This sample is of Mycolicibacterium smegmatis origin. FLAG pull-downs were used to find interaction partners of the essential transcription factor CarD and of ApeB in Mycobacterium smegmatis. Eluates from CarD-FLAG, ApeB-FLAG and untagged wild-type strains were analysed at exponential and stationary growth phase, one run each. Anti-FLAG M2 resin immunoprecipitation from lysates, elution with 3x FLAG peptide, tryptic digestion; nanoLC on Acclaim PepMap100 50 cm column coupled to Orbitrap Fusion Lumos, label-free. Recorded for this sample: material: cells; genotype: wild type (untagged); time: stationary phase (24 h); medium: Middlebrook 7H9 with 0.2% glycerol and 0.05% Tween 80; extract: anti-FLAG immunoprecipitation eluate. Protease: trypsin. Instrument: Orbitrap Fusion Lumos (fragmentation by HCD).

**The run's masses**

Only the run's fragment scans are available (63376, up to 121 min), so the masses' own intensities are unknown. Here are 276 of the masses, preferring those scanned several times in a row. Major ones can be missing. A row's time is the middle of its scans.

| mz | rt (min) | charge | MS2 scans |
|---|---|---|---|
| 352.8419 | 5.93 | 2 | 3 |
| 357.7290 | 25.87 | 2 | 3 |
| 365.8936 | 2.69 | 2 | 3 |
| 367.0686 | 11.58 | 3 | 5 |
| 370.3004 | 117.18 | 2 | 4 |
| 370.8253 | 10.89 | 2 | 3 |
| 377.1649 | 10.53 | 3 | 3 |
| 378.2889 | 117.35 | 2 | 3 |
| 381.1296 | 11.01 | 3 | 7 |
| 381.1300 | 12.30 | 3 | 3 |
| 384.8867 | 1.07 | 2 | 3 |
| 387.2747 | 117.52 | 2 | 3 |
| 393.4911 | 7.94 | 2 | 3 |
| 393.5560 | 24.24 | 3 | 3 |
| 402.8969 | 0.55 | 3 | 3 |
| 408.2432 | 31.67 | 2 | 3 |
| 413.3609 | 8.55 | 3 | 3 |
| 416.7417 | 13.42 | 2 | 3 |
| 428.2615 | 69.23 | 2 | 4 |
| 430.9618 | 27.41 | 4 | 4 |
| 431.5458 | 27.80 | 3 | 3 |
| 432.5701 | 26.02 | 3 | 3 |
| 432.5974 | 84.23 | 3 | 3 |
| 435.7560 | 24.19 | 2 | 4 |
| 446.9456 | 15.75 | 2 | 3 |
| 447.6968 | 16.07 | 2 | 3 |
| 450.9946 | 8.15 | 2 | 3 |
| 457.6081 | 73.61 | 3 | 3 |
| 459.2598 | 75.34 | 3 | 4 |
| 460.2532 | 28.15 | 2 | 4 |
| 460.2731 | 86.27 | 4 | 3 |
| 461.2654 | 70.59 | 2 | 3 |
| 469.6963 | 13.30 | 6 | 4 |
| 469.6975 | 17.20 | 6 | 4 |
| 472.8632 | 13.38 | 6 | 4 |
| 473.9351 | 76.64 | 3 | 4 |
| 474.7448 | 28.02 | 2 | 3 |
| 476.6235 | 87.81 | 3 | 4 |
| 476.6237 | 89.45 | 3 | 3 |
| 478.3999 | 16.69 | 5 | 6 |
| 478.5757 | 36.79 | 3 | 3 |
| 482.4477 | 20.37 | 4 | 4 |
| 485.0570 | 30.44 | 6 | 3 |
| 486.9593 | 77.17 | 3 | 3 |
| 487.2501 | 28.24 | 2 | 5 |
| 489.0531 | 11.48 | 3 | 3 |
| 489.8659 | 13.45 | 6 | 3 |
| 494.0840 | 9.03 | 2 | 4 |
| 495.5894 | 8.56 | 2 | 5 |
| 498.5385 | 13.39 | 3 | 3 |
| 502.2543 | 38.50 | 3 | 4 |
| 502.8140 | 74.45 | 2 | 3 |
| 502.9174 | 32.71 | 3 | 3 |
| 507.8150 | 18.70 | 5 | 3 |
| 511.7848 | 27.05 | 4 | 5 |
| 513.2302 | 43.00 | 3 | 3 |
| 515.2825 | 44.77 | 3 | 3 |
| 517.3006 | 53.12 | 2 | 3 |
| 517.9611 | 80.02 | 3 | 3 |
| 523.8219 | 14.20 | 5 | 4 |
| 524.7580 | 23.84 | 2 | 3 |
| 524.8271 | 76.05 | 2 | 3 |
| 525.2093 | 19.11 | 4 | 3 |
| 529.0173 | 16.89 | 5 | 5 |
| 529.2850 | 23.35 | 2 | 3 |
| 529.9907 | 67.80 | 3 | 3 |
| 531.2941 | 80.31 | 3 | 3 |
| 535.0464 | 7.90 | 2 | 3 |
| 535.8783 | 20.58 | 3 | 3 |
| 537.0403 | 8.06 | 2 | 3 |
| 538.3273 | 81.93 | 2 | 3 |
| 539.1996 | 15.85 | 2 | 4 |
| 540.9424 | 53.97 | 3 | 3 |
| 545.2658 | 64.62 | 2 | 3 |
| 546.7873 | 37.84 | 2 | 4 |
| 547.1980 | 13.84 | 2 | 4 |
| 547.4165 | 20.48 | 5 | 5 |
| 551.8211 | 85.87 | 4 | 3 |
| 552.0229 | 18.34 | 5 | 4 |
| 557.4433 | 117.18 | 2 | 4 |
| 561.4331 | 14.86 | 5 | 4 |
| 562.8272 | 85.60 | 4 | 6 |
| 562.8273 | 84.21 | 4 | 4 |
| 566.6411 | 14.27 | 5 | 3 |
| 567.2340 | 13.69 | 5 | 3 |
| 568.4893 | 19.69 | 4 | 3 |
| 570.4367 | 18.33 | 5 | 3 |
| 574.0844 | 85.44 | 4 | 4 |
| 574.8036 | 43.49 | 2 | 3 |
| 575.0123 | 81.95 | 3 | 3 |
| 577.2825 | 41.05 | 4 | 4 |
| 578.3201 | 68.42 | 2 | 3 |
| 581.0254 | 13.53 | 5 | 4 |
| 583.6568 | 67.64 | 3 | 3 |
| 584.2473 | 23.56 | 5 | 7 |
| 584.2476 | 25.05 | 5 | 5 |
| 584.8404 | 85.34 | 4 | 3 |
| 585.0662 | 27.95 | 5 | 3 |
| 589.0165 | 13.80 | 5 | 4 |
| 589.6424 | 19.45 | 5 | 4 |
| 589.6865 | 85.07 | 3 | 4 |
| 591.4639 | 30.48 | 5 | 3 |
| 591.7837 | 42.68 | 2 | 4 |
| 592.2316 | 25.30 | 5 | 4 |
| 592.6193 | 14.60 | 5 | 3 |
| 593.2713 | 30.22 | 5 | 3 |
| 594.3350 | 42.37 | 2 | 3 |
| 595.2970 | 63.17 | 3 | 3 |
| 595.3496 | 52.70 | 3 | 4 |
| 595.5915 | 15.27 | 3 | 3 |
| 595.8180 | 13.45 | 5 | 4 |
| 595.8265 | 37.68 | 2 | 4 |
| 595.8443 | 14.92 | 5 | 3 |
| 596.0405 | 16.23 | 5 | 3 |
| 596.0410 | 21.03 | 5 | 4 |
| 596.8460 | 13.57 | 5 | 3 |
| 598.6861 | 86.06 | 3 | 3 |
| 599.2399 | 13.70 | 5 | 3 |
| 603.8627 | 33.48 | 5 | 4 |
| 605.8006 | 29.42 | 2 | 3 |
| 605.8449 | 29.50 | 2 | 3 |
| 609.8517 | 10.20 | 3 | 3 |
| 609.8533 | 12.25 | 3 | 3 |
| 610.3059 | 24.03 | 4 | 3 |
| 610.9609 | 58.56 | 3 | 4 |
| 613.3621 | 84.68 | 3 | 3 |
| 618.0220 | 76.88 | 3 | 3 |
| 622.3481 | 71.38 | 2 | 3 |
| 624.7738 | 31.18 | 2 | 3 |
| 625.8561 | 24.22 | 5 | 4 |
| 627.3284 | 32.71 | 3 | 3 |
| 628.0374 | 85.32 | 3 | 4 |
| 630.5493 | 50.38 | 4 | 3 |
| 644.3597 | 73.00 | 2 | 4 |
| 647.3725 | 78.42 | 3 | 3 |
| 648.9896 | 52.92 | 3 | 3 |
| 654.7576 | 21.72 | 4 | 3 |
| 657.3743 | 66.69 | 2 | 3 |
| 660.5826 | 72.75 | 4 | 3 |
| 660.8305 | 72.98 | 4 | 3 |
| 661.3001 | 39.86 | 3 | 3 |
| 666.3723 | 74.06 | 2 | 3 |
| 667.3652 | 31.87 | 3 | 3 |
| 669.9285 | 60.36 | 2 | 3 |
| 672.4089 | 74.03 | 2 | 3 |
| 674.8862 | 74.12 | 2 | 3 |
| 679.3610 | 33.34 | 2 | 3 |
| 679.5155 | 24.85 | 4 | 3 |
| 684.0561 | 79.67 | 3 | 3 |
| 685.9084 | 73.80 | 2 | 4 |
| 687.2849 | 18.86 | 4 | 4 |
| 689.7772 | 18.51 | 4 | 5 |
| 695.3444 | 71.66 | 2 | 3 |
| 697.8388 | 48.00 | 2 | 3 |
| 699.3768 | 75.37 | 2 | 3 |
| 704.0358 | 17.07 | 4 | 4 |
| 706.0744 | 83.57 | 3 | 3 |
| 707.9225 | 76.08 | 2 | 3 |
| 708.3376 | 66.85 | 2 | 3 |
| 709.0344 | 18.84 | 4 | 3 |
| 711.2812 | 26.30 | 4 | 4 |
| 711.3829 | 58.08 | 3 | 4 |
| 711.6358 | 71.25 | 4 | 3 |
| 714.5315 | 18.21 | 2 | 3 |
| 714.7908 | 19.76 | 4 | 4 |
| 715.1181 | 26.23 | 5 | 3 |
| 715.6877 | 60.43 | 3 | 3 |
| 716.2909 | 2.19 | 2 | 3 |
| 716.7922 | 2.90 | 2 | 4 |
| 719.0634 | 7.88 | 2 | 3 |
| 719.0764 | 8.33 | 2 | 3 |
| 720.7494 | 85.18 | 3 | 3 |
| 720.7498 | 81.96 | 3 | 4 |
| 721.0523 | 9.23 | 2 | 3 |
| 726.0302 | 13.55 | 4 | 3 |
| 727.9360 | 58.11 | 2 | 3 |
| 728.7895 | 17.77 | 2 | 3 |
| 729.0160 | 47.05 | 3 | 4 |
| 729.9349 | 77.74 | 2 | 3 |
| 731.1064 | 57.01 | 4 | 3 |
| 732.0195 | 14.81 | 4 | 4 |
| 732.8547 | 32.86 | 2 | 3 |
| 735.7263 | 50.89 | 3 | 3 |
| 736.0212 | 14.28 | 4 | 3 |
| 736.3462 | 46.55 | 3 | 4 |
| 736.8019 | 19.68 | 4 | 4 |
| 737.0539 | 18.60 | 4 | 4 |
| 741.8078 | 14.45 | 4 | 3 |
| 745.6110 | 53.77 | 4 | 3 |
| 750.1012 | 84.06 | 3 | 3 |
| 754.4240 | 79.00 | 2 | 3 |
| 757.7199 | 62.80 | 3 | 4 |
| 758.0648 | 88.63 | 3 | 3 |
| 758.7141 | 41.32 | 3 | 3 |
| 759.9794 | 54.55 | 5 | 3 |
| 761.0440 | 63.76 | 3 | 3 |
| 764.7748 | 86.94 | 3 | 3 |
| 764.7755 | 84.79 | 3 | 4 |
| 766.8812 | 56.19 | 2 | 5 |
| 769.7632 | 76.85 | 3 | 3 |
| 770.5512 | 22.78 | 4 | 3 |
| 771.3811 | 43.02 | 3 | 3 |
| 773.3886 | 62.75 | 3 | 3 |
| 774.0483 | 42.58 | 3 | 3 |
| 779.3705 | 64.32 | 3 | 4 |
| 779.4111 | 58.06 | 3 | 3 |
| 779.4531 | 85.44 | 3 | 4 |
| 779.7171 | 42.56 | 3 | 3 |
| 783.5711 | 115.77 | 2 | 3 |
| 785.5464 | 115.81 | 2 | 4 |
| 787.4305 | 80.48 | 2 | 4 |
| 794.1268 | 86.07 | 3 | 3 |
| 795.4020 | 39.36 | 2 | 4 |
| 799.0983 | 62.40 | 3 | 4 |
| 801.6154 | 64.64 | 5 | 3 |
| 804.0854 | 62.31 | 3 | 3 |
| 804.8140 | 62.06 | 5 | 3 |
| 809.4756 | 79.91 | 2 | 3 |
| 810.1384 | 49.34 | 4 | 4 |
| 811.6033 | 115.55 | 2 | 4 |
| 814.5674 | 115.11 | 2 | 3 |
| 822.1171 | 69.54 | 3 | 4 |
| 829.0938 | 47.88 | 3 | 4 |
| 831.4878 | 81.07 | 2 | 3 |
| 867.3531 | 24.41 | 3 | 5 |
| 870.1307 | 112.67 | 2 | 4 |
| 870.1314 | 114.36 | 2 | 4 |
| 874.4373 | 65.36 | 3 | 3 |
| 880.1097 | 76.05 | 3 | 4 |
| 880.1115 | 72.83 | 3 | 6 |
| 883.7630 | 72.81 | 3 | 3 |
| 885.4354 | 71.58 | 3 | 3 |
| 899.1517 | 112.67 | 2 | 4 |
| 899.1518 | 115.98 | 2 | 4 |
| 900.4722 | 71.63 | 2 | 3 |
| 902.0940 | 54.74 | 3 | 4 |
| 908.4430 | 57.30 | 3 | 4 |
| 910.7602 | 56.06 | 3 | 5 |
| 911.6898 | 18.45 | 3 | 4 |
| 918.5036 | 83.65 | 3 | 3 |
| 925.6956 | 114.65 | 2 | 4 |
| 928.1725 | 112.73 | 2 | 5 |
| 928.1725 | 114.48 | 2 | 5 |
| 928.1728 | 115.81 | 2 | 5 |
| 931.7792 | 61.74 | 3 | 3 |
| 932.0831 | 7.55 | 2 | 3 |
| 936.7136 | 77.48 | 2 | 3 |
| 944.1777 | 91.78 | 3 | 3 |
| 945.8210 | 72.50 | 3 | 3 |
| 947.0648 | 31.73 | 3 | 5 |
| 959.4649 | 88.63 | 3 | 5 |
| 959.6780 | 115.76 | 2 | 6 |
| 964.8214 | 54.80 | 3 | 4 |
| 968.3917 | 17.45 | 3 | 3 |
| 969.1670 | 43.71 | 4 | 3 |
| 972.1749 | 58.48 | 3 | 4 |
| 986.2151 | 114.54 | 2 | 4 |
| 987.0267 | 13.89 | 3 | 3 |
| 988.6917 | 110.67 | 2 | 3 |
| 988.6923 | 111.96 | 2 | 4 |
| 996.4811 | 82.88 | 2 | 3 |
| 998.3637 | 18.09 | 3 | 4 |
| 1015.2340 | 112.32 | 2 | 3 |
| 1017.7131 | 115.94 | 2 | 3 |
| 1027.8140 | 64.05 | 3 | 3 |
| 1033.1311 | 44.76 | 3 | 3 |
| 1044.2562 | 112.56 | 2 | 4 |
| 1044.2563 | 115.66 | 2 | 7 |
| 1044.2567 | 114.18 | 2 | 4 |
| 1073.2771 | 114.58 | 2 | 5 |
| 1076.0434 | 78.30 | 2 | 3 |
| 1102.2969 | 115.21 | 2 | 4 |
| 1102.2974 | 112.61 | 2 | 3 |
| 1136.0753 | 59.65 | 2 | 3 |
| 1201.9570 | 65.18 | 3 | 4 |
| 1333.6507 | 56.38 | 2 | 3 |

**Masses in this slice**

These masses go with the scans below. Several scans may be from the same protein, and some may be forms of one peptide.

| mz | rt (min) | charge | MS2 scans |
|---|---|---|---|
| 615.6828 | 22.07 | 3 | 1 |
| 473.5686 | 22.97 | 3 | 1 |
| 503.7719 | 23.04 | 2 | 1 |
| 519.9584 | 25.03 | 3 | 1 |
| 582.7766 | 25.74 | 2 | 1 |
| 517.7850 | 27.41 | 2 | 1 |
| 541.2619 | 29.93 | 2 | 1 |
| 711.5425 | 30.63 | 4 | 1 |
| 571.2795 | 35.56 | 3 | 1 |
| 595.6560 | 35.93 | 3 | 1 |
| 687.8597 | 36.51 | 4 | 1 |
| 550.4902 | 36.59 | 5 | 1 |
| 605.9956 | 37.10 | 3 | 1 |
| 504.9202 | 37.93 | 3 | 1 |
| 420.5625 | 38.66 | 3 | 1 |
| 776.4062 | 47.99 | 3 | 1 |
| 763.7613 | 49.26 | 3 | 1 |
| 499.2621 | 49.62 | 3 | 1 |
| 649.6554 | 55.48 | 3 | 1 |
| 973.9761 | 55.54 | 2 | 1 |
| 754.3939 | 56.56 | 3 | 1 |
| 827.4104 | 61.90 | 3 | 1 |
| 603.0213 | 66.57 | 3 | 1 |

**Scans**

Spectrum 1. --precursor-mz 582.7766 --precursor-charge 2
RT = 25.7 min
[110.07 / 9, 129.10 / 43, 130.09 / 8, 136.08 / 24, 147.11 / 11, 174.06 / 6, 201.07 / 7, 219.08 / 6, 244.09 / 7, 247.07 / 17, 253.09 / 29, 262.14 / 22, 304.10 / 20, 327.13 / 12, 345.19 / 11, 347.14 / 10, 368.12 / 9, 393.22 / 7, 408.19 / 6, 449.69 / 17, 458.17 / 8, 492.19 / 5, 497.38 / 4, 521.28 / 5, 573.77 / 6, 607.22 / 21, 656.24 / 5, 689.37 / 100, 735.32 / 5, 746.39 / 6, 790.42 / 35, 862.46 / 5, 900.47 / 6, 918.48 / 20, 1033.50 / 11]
Interpreted peaks: 393.22: y3 +AFR, 521.28: y4 +Q, 689.37: y6 +PA, 345.19: y6^2, 790.42: y7 +T, 918.48: y9 +GA, 1033.50: y10 +D, 247.07: b2 +MD, 304.10: b3 +G, 900.47: y9-H2O, 458.17: b5-H2O, 219.08: a2, 573.77: precursor-H2O^2, 244.09: internal DGA
Sequences that fit:
- MDGATPAQAFR (99%)
Source protein: Sugar-transport integral membrane protein ABC transporter SugB (sugB, I7GDG1)

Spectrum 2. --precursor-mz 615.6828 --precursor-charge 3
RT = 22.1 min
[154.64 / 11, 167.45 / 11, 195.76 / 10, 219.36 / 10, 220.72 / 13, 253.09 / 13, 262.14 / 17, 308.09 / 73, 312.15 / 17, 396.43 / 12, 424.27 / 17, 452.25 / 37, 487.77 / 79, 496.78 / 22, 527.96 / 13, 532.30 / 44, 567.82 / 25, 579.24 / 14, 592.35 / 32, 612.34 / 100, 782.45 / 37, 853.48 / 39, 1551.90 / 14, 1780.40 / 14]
Interpreted peaks: 612.34: y5, 782.45: y7 +AV, 853.48: y8 +A, 424.27: b4, 592.35: b6 +PA, 496.78: b10^2, 532.30: b11^2 +A, 567.82: b12^2 +A, 452.25: b9-H2O^2, 487.77: b10-H2O^2, 312.15: internal VPD
Sequences that fit:
- RAPVPAVETAAAVPDRPK (90%)
Source protein: Ribose transport system permease protein RbsC (MSMEG_1710, A0QT48)

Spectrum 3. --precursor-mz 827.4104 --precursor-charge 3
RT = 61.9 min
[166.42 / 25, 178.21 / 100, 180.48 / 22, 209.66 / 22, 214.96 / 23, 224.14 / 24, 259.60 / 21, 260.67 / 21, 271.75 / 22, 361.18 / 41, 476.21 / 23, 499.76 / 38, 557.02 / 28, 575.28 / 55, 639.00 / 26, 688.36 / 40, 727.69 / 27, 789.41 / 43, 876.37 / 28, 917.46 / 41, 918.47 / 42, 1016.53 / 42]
Interpreted peaks: 361.18: y3 +EGR, 476.21: y4 +D, 575.28: y5 +V, 688.36: y6 +L, 789.41: y7 +T, 917.46: y8 +Q, 1016.53: y9 +V, 499.76: y9-H2O^2, 918.47: y8 isotope
Sequences that fit:
- DGELTQITKDDTFVQTLVDEGR (90%)
Source protein: Serine/threonine protein phosphatase PstP (MSMEG_0033, A0QNG5)

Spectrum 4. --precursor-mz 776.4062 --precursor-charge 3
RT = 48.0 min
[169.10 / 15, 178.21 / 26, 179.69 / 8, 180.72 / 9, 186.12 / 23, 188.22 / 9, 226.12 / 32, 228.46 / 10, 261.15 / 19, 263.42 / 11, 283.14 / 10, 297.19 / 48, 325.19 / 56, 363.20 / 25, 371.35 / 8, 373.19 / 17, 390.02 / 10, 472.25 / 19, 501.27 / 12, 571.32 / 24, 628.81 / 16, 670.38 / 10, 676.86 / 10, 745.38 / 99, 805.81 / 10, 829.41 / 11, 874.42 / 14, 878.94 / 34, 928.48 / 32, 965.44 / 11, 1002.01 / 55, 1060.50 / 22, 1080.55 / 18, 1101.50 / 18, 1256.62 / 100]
Interpreted peaks: 363.20: y3 +STR, 745.38: y7, 373.19: y7^2, 874.42: y8 +E, 1060.50: y9 +W, 1256.62: y11 +PV, 628.81: y11^2, 829.41: y15^2, 878.94: y16^2 +V, 928.48: y17^2 +V, 1002.01: y18^2 +F, 169.10: b2 +PA, 226.12: b3 +G, 325.19: b4 +V, 472.25: b5 +F, 571.32: b6 +V, 670.38: b7 +V, 297.19: a4, 186.12: internal GK
Sequences that fit:
- PAGVFVVTDGKPVWEPAVDSTR (99%)
Source protein: Uncharacterized protein (MSMEI_3460, I7FMK1)

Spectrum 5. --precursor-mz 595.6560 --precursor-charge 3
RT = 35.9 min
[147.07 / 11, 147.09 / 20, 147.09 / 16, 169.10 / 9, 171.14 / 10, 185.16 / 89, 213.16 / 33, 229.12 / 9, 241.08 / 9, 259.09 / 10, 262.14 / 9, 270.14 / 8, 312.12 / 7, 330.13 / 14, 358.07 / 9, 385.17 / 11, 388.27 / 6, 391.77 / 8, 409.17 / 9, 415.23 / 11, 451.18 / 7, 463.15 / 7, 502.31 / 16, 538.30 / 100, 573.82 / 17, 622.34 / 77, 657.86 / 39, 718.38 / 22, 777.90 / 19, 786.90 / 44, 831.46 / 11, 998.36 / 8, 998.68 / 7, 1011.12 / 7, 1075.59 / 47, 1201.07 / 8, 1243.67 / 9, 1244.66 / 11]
Interpreted peaks: 502.31: y4, 718.38: y6 +TD, 831.46: y7 +L, 1075.59: y9 +PF, 538.30: y9^2, 573.82: y10^2 +A, 1243.67: y11 +P, 622.34: y11^2, 657.86: y12^2 +A, 786.90: y14^2 +EE, 213.16: b2 +LV, 777.90: y14-H2O^2, 185.16: a2, 169.10: internal AP, 229.12: internal VE, 241.08: internal EE-H2O, 259.09: internal EE, 312.12: internal EEA-H2O, 330.13: internal EEA
Sequences that fit:
- LVEEAPAPFLTDAQRK (99%)
Source protein: Biotin-dependent acyl-coenzyme A carboxylase alpha3 subunit (accA3, I7G6G9)

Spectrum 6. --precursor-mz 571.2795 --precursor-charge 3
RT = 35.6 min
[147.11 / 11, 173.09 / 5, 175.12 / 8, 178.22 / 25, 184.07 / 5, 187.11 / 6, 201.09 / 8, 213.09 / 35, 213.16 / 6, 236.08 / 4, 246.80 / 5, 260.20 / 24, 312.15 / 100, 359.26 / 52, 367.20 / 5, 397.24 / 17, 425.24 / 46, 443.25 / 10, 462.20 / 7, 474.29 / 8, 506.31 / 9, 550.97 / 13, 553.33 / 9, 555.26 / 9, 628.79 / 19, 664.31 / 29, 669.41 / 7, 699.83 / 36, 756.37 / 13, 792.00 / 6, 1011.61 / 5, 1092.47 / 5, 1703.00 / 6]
Interpreted peaks: 175.12: y1 +R, 555.26: y9^2, 628.79: y10^2 +F, 664.31: y11^2 +A, 699.83: y12^2 +A, 756.37: y13^2 +I, 201.09: b2 +EA, 367.20: b4-H2O, 173.09: a2
Sequences that fit:
- EAIAAFGRGEC[+57.0215]FVER (90%)
Source protein: Biotin-dependent acyl-coenzyme A carboxylase alpha3 subunit (accA3, I7G6G9)

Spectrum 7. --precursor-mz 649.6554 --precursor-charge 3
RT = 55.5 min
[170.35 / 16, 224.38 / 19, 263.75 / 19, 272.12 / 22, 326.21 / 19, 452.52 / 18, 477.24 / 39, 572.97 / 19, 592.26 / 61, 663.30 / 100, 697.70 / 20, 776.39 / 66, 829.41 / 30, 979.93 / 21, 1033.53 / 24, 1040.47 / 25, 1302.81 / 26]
Interpreted peaks: 477.24: y4, 592.26: y5 +D, 663.30: y6 +A, 776.39: y7 +L, 1033.53: y10 +GSI, 829.41: y16^2, 272.12: b3-H2O, 1040.47: b11-H2O
Sequences that fit:
- STTPPALDMGSILADTSNR (90%)
Source protein: Anion-transporting ATPase (MSMEI_6034, I7GFH8)

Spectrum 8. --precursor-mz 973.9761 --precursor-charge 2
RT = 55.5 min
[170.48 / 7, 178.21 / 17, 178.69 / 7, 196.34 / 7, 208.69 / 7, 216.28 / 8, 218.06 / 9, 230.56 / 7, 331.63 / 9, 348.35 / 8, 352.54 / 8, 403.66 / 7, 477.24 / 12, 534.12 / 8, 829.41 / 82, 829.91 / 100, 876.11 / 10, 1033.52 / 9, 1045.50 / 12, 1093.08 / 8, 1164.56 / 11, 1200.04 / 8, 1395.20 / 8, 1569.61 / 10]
Same neutral mass as scan 7, at another charge and at about the same time. Recurring here: scan 7's y4, y10 and y16^2.
Interpreted peaks: 477.24: y4, 1033.52: y10, 1164.56: y11 +M, 829.41: y16^2, 829.91: y16^2 isotope
Sequences that fit:
- STTPPALDMGSILADTSNR (60%)
Source protein: Anion-transporting ATPase (MSMEI_6034, I7GFH8), if the peptide is right

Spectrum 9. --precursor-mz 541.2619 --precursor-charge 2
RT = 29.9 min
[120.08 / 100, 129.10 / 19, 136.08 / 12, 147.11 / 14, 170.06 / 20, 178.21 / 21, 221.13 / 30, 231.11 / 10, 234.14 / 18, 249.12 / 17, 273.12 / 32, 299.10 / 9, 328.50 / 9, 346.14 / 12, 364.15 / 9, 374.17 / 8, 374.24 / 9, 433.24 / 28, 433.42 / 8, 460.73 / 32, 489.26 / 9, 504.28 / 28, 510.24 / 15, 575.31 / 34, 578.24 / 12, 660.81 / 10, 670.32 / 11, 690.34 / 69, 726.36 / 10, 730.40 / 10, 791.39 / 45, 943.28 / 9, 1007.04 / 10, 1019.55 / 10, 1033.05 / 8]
Interpreted peaks: 147.11: y1 +K, 234.14: y2 +S, 433.24: y4 +AQ, 504.28: y5 +A, 575.31: y6 +A, 690.34: y7 +D, 791.39: y8 +T, 578.24: b5, 129.10: y1-H2O, 460.73: y9-H2O^2, 273.12: b2-H2O, 374.17: b3-H2O, 221.13: internal FT-CO, 231.11: internal FT-H2O, 249.12: internal FT, 346.14: internal FTD-H2O, 364.15: internal FTD, 120.08: imm F
Sequences that fit:
- [+42.0106]-TFTDAAAQSK (99%)
Source protein: O-antigen export system, permease protein (MSMEG_6369, A0R5Z3)
Likely co-fragmented peptide: MGHAGAIISGGKGTADEKFAALQDAGVK (5+, m/z 540.88): 374.24: y4, 489.26: y5, 730.40: y7, 1019.55: y10

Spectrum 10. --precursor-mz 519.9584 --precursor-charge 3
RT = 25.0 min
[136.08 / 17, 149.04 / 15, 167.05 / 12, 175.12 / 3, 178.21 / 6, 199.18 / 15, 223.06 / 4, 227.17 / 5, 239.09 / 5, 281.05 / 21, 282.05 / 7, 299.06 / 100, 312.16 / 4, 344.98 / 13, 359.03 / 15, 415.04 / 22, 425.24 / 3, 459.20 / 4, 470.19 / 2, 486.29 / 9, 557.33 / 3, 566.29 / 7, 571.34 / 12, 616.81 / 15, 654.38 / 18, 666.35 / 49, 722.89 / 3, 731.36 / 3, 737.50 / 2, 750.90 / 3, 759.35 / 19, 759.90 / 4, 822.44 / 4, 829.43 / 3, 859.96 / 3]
Interpreted peaks: 175.12: y1 +R, 566.29: y10^2, 616.81: y11^2 +T, 666.35: y12^2 +V, 722.89: y13^2 +I, 227.17: b2 +LI, 199.18: a2
Sequences that fit:
- LIVTGATREEALER (90%)
Source protein: Biotin-dependent acyl-coenzyme A carboxylase alpha3 subunit (accA3, I7G6G9)
Likely co-fragmented peptide: C[+57.0215]RVNSAAFPAPIEK (3+, m/z 520.60): 486.29: y4, 557.33: y5, 654.38: y6, 759.35: b7

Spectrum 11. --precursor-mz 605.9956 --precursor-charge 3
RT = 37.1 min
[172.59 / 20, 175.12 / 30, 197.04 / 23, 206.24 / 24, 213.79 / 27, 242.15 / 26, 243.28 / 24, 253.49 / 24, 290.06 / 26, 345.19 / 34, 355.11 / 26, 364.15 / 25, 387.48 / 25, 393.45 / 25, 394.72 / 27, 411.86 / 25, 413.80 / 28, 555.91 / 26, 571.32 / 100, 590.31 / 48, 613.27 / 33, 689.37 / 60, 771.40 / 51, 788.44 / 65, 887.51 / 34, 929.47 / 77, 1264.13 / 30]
Interpreted peaks: 175.12: y1 +R, 571.32: y5, 771.40: y7 +AE, 929.47: y9 +SA, 590.31: b5, 689.37: b6 +V, 345.19: b6^2, 788.44: b7 +V, 394.72: b7^2, 887.51: b8 +V
Sequences that fit:
- RGTQFVVVSAAEPDALR (90%)
Source protein: Anion-transporting ATPase (MSMEI_6034, I7GFH8)

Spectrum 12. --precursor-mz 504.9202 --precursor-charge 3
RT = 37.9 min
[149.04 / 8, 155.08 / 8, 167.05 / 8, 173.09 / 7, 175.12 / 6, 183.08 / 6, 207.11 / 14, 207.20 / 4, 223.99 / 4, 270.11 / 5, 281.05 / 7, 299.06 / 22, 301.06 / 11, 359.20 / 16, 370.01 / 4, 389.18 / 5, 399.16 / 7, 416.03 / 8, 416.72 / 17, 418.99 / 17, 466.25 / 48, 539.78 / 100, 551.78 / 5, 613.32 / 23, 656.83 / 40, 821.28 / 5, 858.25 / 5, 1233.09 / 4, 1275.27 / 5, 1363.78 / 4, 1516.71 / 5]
Interpreted peaks: 175.12: y1 +R, 359.20: y6^2, 416.72: y7^2 +D, 466.25: y8^2 +V, 539.78: y9^2 +F, 613.32: y10^2 +F, 656.83: y11^2 +S, 183.08: b2-H2O, 270.11: b3-H2O, 173.09: a2
Sequences that fit:
- EASFFVDRLSGER (99%)
Source protein: Anion-transporting ATPase (MSMEI_6034, I7GFH8)

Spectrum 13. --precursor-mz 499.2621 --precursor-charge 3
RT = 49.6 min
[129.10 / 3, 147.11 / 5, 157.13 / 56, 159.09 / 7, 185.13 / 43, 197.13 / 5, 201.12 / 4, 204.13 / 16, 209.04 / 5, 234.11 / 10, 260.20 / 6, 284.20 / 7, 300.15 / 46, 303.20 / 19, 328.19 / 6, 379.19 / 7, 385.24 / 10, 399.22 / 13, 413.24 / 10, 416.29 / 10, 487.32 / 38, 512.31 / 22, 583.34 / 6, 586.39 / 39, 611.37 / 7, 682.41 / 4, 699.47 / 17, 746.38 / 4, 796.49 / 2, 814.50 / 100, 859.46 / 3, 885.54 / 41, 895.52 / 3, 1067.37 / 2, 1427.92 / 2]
Interpreted peaks: 147.11: y1 +K, 260.20: y2 +I, 746.38: y6, 859.46: y7 +L, 129.10: y1-H2O, 159.09: imm W
Sequences that fit:
- ELWAHLGWQDIK (65%)
Source protein: O-antigen export system, permease protein (MSMEG_6369, A0R5Z3), if the peptide is right
Likely co-fragmented peptide: LADLVALVGK (2+, m/z 499.82): 185.13: b2, 204.13: y2, 300.15: b3, 303.20: y3, 413.24: b4, 416.29: y4, 487.32: y5, 512.31: b5, 583.34: b6, 586.39: y6, 699.47: y7, 814.50: y8, 885.54: y9

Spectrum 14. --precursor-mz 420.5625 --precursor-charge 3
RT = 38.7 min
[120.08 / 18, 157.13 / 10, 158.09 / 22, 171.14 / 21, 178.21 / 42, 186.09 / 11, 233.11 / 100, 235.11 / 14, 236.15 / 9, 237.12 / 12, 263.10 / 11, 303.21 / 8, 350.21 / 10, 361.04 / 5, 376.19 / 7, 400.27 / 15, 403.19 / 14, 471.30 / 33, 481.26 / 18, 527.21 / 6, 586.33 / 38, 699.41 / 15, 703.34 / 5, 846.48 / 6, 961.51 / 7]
Interpreted peaks: 303.21: y2 +KR, 400.27: y3 +P, 471.30: y4 +A, 236.15: y4^2, 586.33: y5 +D, 699.41: y6 +L, 350.21: y6^2, 846.48: y7 +F, 961.51: y8 +D, 481.26: y8^2, 186.09: b2 +NA, 158.09: a2, 235.11: internal DF-CO, 263.10: internal DF, 376.19: internal LDF, 120.08: imm F
Sequences that fit:
- NALDFLDAPKR (99%)
Source protein: Anion-transporting ATPase (MSMEI_6034, I7GFH8)

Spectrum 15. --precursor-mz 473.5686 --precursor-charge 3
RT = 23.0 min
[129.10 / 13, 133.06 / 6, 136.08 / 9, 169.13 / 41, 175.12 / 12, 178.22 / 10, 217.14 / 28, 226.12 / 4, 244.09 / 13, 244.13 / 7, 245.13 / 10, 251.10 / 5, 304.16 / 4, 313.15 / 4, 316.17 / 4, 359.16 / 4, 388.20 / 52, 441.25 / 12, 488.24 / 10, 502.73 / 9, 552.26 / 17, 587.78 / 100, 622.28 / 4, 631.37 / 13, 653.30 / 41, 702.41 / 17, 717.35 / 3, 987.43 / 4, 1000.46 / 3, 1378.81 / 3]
Interpreted peaks: 175.12: y1 +R, 304.16: y2 +E, 488.24: y4 +PS, 388.20: y6^2 +MR, 502.73: y8^2 +ND, 552.26: y9^2 +V, 587.78: y10^2 +A, 653.30: y11^2 +M, 245.13: b2 +LM, 316.17: b3 +A, 987.43: y8-NH3, 217.14: a2
Sequences that fit:
- LMAVNDMRPSER (99%)
Source protein: Serine/threonine protein phosphatase PstP (MSMEG_0033, A0QNG5)

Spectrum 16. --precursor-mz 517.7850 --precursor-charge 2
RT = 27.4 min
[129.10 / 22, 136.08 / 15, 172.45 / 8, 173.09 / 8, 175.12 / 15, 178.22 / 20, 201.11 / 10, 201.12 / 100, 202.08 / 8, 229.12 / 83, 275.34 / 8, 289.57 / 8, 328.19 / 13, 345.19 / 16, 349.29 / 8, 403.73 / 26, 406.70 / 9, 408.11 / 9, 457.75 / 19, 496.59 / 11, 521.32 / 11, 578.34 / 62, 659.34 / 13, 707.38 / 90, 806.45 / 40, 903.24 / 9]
Interpreted peaks: 175.12: y1 +R, 521.32: y4 +FAK, 578.34: y5 +G, 707.38: y6 +E, 806.45: y7 +V, 403.73: y7^2, 229.12: b2 +DL, 328.19: b3 +V, 345.19: y6-H2O^2, 201.12: a2
Sequences that fit:
- DLVEGFAKR (99%)
Source protein: O-antigen export system, permease protein (MSMEG_6369, A0R5Z3)

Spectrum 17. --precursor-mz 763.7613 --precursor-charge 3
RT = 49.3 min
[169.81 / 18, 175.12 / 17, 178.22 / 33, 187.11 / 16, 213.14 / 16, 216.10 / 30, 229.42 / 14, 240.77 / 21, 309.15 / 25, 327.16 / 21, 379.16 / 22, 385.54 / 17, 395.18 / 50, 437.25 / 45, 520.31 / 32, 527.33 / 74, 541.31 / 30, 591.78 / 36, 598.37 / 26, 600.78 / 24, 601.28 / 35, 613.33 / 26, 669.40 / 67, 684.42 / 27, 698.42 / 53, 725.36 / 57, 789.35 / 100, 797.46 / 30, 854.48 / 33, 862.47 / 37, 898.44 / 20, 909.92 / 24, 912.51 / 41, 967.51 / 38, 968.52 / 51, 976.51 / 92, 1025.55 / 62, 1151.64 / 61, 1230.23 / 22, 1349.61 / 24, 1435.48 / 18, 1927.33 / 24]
Interpreted peaks: 175.12: y1 +R, 527.33: y5, 598.37: y6 +A, 669.40: y7 +A, 797.46: y9 +GA, 854.48: y10 +G, 968.52: y12 +GG, 1025.55: y13 +G, 698.42: b6, 967.51: b9 +PGD, 1151.64: b11 +LA
Sequences that fit:
- RLEVSLPGDLAIGGGGGAAAPGVVR (90%)
Source protein: Biotin-dependent acyl-coenzyme A carboxylase alpha3 subunit (accA3, I7G6G9)

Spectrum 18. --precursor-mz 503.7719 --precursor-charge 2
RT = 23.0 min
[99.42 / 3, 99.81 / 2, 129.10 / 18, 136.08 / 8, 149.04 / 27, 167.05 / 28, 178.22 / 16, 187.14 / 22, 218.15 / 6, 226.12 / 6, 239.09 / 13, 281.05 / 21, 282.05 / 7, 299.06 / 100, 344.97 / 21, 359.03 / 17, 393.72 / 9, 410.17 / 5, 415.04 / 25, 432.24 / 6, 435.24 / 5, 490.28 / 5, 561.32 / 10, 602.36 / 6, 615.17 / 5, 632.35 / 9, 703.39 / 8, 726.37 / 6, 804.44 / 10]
Interpreted peaks: 490.28: y4, 561.32: y5 +A, 632.35: y6 +A, 703.39: y7 +A, 804.44: y8 +T, 393.72: y8-H2O^2
Sequences that fit:
- TTTAAAMALR (90%)
Source protein: Anion-transporting ATPase (MSMEI_6034, I7GFH8)

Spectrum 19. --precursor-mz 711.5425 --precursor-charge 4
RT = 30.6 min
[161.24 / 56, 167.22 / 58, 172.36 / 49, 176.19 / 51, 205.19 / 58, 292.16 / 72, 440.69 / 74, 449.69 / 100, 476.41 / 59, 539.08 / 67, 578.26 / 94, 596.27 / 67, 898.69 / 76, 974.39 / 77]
Interpreted peaks: none
Sequences that fit: not identified

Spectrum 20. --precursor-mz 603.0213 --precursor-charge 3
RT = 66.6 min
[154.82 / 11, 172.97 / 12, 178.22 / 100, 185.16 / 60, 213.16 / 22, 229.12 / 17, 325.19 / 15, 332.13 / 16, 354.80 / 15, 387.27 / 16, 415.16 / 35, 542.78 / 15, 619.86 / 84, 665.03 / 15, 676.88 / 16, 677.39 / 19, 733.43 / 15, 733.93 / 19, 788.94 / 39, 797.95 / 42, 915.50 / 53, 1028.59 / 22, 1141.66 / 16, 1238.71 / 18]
Interpreted peaks: 387.27: y3 +IVR, 915.50: y7, 1028.59: y8 +L, 1141.66: y9 +L, 1238.71: y10 +P, 619.86: y10^2, 676.88: y11^2 +N, 733.43: y12^2 +I, 797.95: y13^2 +E, 213.16: b2 +IV, 788.94: y13-H2O^2, 185.16: a2, 229.12: internal VE, 325.19: internal INP, 677.39: y11^2 isotope, 733.93: y12^2 isotope
Sequences that fit:
- IVEINPLLHYLDIVR (99%)
Source protein: O-antigen export system, permease protein (MSMEG_6369, A0R5Z3)

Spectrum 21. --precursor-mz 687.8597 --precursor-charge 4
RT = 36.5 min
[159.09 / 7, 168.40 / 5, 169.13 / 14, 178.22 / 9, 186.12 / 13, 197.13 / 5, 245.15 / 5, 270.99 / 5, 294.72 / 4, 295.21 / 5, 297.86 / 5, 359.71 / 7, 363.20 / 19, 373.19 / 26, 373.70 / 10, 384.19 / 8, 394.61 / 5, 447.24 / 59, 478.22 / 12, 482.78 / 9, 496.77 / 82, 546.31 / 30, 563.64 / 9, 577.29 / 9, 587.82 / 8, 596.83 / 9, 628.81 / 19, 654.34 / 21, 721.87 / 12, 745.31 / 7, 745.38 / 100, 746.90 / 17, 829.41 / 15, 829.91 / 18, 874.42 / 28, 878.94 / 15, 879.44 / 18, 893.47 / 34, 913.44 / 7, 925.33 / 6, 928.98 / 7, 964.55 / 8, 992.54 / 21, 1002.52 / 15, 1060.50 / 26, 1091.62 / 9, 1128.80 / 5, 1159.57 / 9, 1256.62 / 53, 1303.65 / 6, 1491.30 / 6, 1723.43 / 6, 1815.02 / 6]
Relative to scan 4, this peptide measures about 421.21 Da heavier. Shared peaks include that scan's y7, y7^2, y8, y9, y11, y11^2, y15^2 and y16^2. Moved by the same mass: scan 4's b5 to 893.47 (b9 here), b6 to 992.54 (b10 here), b7 to 1091.62 (b11 here).
Interpreted peaks: 363.20: y3 +STR, 478.22: y4 +D, 577.29: y5 +V, 745.38: y7 +PA, 373.19: y7^2, 874.42: y8 +E, 1060.50: y9 +W, 1159.57: y10 +V, 1256.62: y11 +P, 628.81: y11^2, 829.41: y15^2, 878.94: y16^2 +V, 373.70: b8^2, 893.47: b9 +F, 447.24: b9^2, 992.54: b10 +V, 496.77: b10^2, 1091.62: b11 +V, 546.31: b11^2, 596.83: b12^2 +T, 654.34: b13^2 +D, 746.90: b15^2 +GK, 563.64: b17^3 +PV, 1002.52: b19^2 +WE, 587.82: b12-H2O^2, 964.55: a10, 169.13: internal PV-CO, 186.12: internal GK, 197.13: internal PV, 159.09: imm W, 829.91: y15^2 isotope, 879.44: y16^2 isotope
Sequences that fit:
- HGARPAGVFVVTDGKPVWEPAVDSTR (99%)
Source protein: Uncharacterized protein (MSMEI_3460, I7FMK1)

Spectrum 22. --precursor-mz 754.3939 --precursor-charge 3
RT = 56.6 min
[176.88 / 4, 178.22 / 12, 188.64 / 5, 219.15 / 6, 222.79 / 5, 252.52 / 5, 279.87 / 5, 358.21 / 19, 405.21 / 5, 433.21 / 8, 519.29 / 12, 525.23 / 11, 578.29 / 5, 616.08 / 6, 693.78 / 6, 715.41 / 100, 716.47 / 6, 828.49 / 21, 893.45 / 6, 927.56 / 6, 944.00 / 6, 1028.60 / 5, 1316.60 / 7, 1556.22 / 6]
Interpreted peaks: 519.29: y5, 715.41: y7 +PV, 358.21: y7^2, 828.49: y8 +I, 927.56: y9 +V, 1028.60: y10 +T, 433.21: b4, 1316.60: b13-H2O, 219.15: a2, 405.21: a4
Sequences that fit:
- VFGEPYVTPDGATVIPVSTVGR (90%)
Source protein: Uncharacterized protein (MSMEI_3460, I7FMK1)

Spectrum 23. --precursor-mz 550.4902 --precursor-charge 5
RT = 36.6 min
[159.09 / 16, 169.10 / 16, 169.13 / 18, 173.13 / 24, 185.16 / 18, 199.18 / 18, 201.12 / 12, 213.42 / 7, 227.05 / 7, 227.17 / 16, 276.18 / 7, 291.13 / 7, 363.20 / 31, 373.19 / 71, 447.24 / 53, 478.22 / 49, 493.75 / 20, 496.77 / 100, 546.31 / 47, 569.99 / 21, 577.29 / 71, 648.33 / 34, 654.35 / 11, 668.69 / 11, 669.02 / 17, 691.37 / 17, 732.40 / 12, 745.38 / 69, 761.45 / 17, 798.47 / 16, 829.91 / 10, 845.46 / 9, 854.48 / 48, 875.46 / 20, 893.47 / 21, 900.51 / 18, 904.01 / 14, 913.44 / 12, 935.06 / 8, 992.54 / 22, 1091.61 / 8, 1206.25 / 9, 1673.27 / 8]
Same neutral mass as scan 21, at another charge and at about the same time. Recurring here: that scan's b11, b11^2, b13^2, y3, y4, y5, y7 and y7^2.
Interpreted peaks: 363.20: y3 +STR, 478.22: y4 +D, 577.29: y5 +V, 648.33: y6 +A, 745.38: y7 +P, 373.19: y7^2, 893.47: b9, 447.24: b9^2, 992.54: b10 +V, 496.77: b10^2, 1091.61: b11 +V, 546.31: b11^2, 654.35: b13^2 +TD, 668.69: b19^3, 875.46: b9-H2O, 169.10: internal PA, 173.13: internal VT-CO, 201.12: internal VT, 159.09: imm W, 669.02: b19^3 isotope
Sequences that fit:
- HGARPAGVFVVTDGKPVWEPAVDSTR (90%)
Source protein: Uncharacterized protein (MSMEI_3460, I7FMK1)

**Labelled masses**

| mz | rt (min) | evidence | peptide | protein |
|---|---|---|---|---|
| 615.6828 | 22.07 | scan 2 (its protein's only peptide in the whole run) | RAPVPAVETAAAVPDRPK | Ribose transport system permease protein RbsC (A0QT48) (rests on one peptide) |
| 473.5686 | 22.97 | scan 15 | LMAVNDMRPSER | Serine/threonine protein phosphatase PstP (A0QNG5) |
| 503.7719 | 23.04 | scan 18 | TTTAAAMALR | Anion-transporting ATPase (I7GFH8) |
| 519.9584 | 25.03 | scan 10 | LIVTGATREEALER | accA3 |
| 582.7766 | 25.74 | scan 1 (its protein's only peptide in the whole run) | MDGATPAQAFR | sugB (rests on one peptide) |
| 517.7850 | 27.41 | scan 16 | DLVEGFAKR | O-antigen export system, permease protein (A0R5Z3) |
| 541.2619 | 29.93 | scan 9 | [+42.0106]-TFTDAAAQSK | O-antigen export system, permease protein (A0R5Z3) |
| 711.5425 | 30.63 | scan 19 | no label | - |
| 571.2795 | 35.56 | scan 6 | EAIAAFGRGEC[+57.0215]FVER | accA3 |
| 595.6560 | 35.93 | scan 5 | LVEEAPAPFLTDAQRK | accA3 |
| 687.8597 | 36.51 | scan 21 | HGARPAGVFVVTDGKPVWEPAVDSTR | Uncharacterized protein (I7FMK1) |
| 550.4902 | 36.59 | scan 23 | HGARPAGVFVVTDGKPVWEPAVDSTR | Uncharacterized protein (I7FMK1) |
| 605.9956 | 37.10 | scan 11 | RGTQFVVVSAAEPDALR | Anion-transporting ATPase (I7GFH8) |
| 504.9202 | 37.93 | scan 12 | EASFFVDRLSGER | Anion-transporting ATPase (I7GFH8) |
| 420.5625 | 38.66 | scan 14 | NALDFLDAPKR | Anion-transporting ATPase (I7GFH8) |
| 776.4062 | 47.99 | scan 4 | PAGVFVVTDGKPVWEPAVDSTR | Uncharacterized protein (I7FMK1) |
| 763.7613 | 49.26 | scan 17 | RLEVSLPGDLAIGGGGGAAAPGVVR | accA3 |
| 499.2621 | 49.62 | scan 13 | ELWAHLGWQDIK (uncertain) | O-antigen export system, permease protein (A0R5Z3), if the peptide is right |
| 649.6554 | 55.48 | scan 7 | STTPPALDMGSILADTSNR | Anion-transporting ATPase (I7GFH8) |
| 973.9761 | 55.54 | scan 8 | STTPPALDMGSILADTSNR (uncertain) | Anion-transporting ATPase (I7GFH8), if the peptide is right |
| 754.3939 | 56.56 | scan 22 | VFGEPYVTPDGATVIPVSTVGR | Uncharacterized protein (I7FMK1) |
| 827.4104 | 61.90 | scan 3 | DGELTQITKDDTFVQTLVDEGR | Serine/threonine protein phosphatase PstP (A0QNG5) |
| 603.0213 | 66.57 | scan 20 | IVEINPLLHYLDIVR | O-antigen export system, permease protein (A0R5Z3) |

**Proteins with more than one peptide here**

- Scans 3 and 15: 2 peptides of Serine/threonine protein phosphatase PstP (MSMEG_0033, A0QNG5). These scans cover residues 123-144 and 379-390 of its 512 residues.
- Scans 4, 21, 22 and 23: 3 peptides of Uncharacterized protein (MSMEI_3460, I7FMK1). These scans cover residues 39-86 of its 123 residues.
- Scans 5, 6, 10 and 17: 4 peptides of Biotin-dependent acyl-coenzyme A carboxylase alpha3 subunit (accA3, I7G6G9). These scans cover residues 194-208, 245-260, 395-408 and 487-511 of its 598 residues.
- Scans 7, 11, 12, 14 and 18: 5 peptides of Anion-transporting ATPase (MSMEI_6034, I7GFH8). These scans cover residues 2-20, 33-42, 160-170 and 245-274 of its 376 residues. Scan 8 may belong here too.
- Scans 9, 16 and 20: 3 peptides of O-antigen export system, permease protein (MSMEG_6369, A0R5Z3). These scans cover residues 2-11, 19-27 and 220-234 of its 276 residues. Scan 13 may belong here too.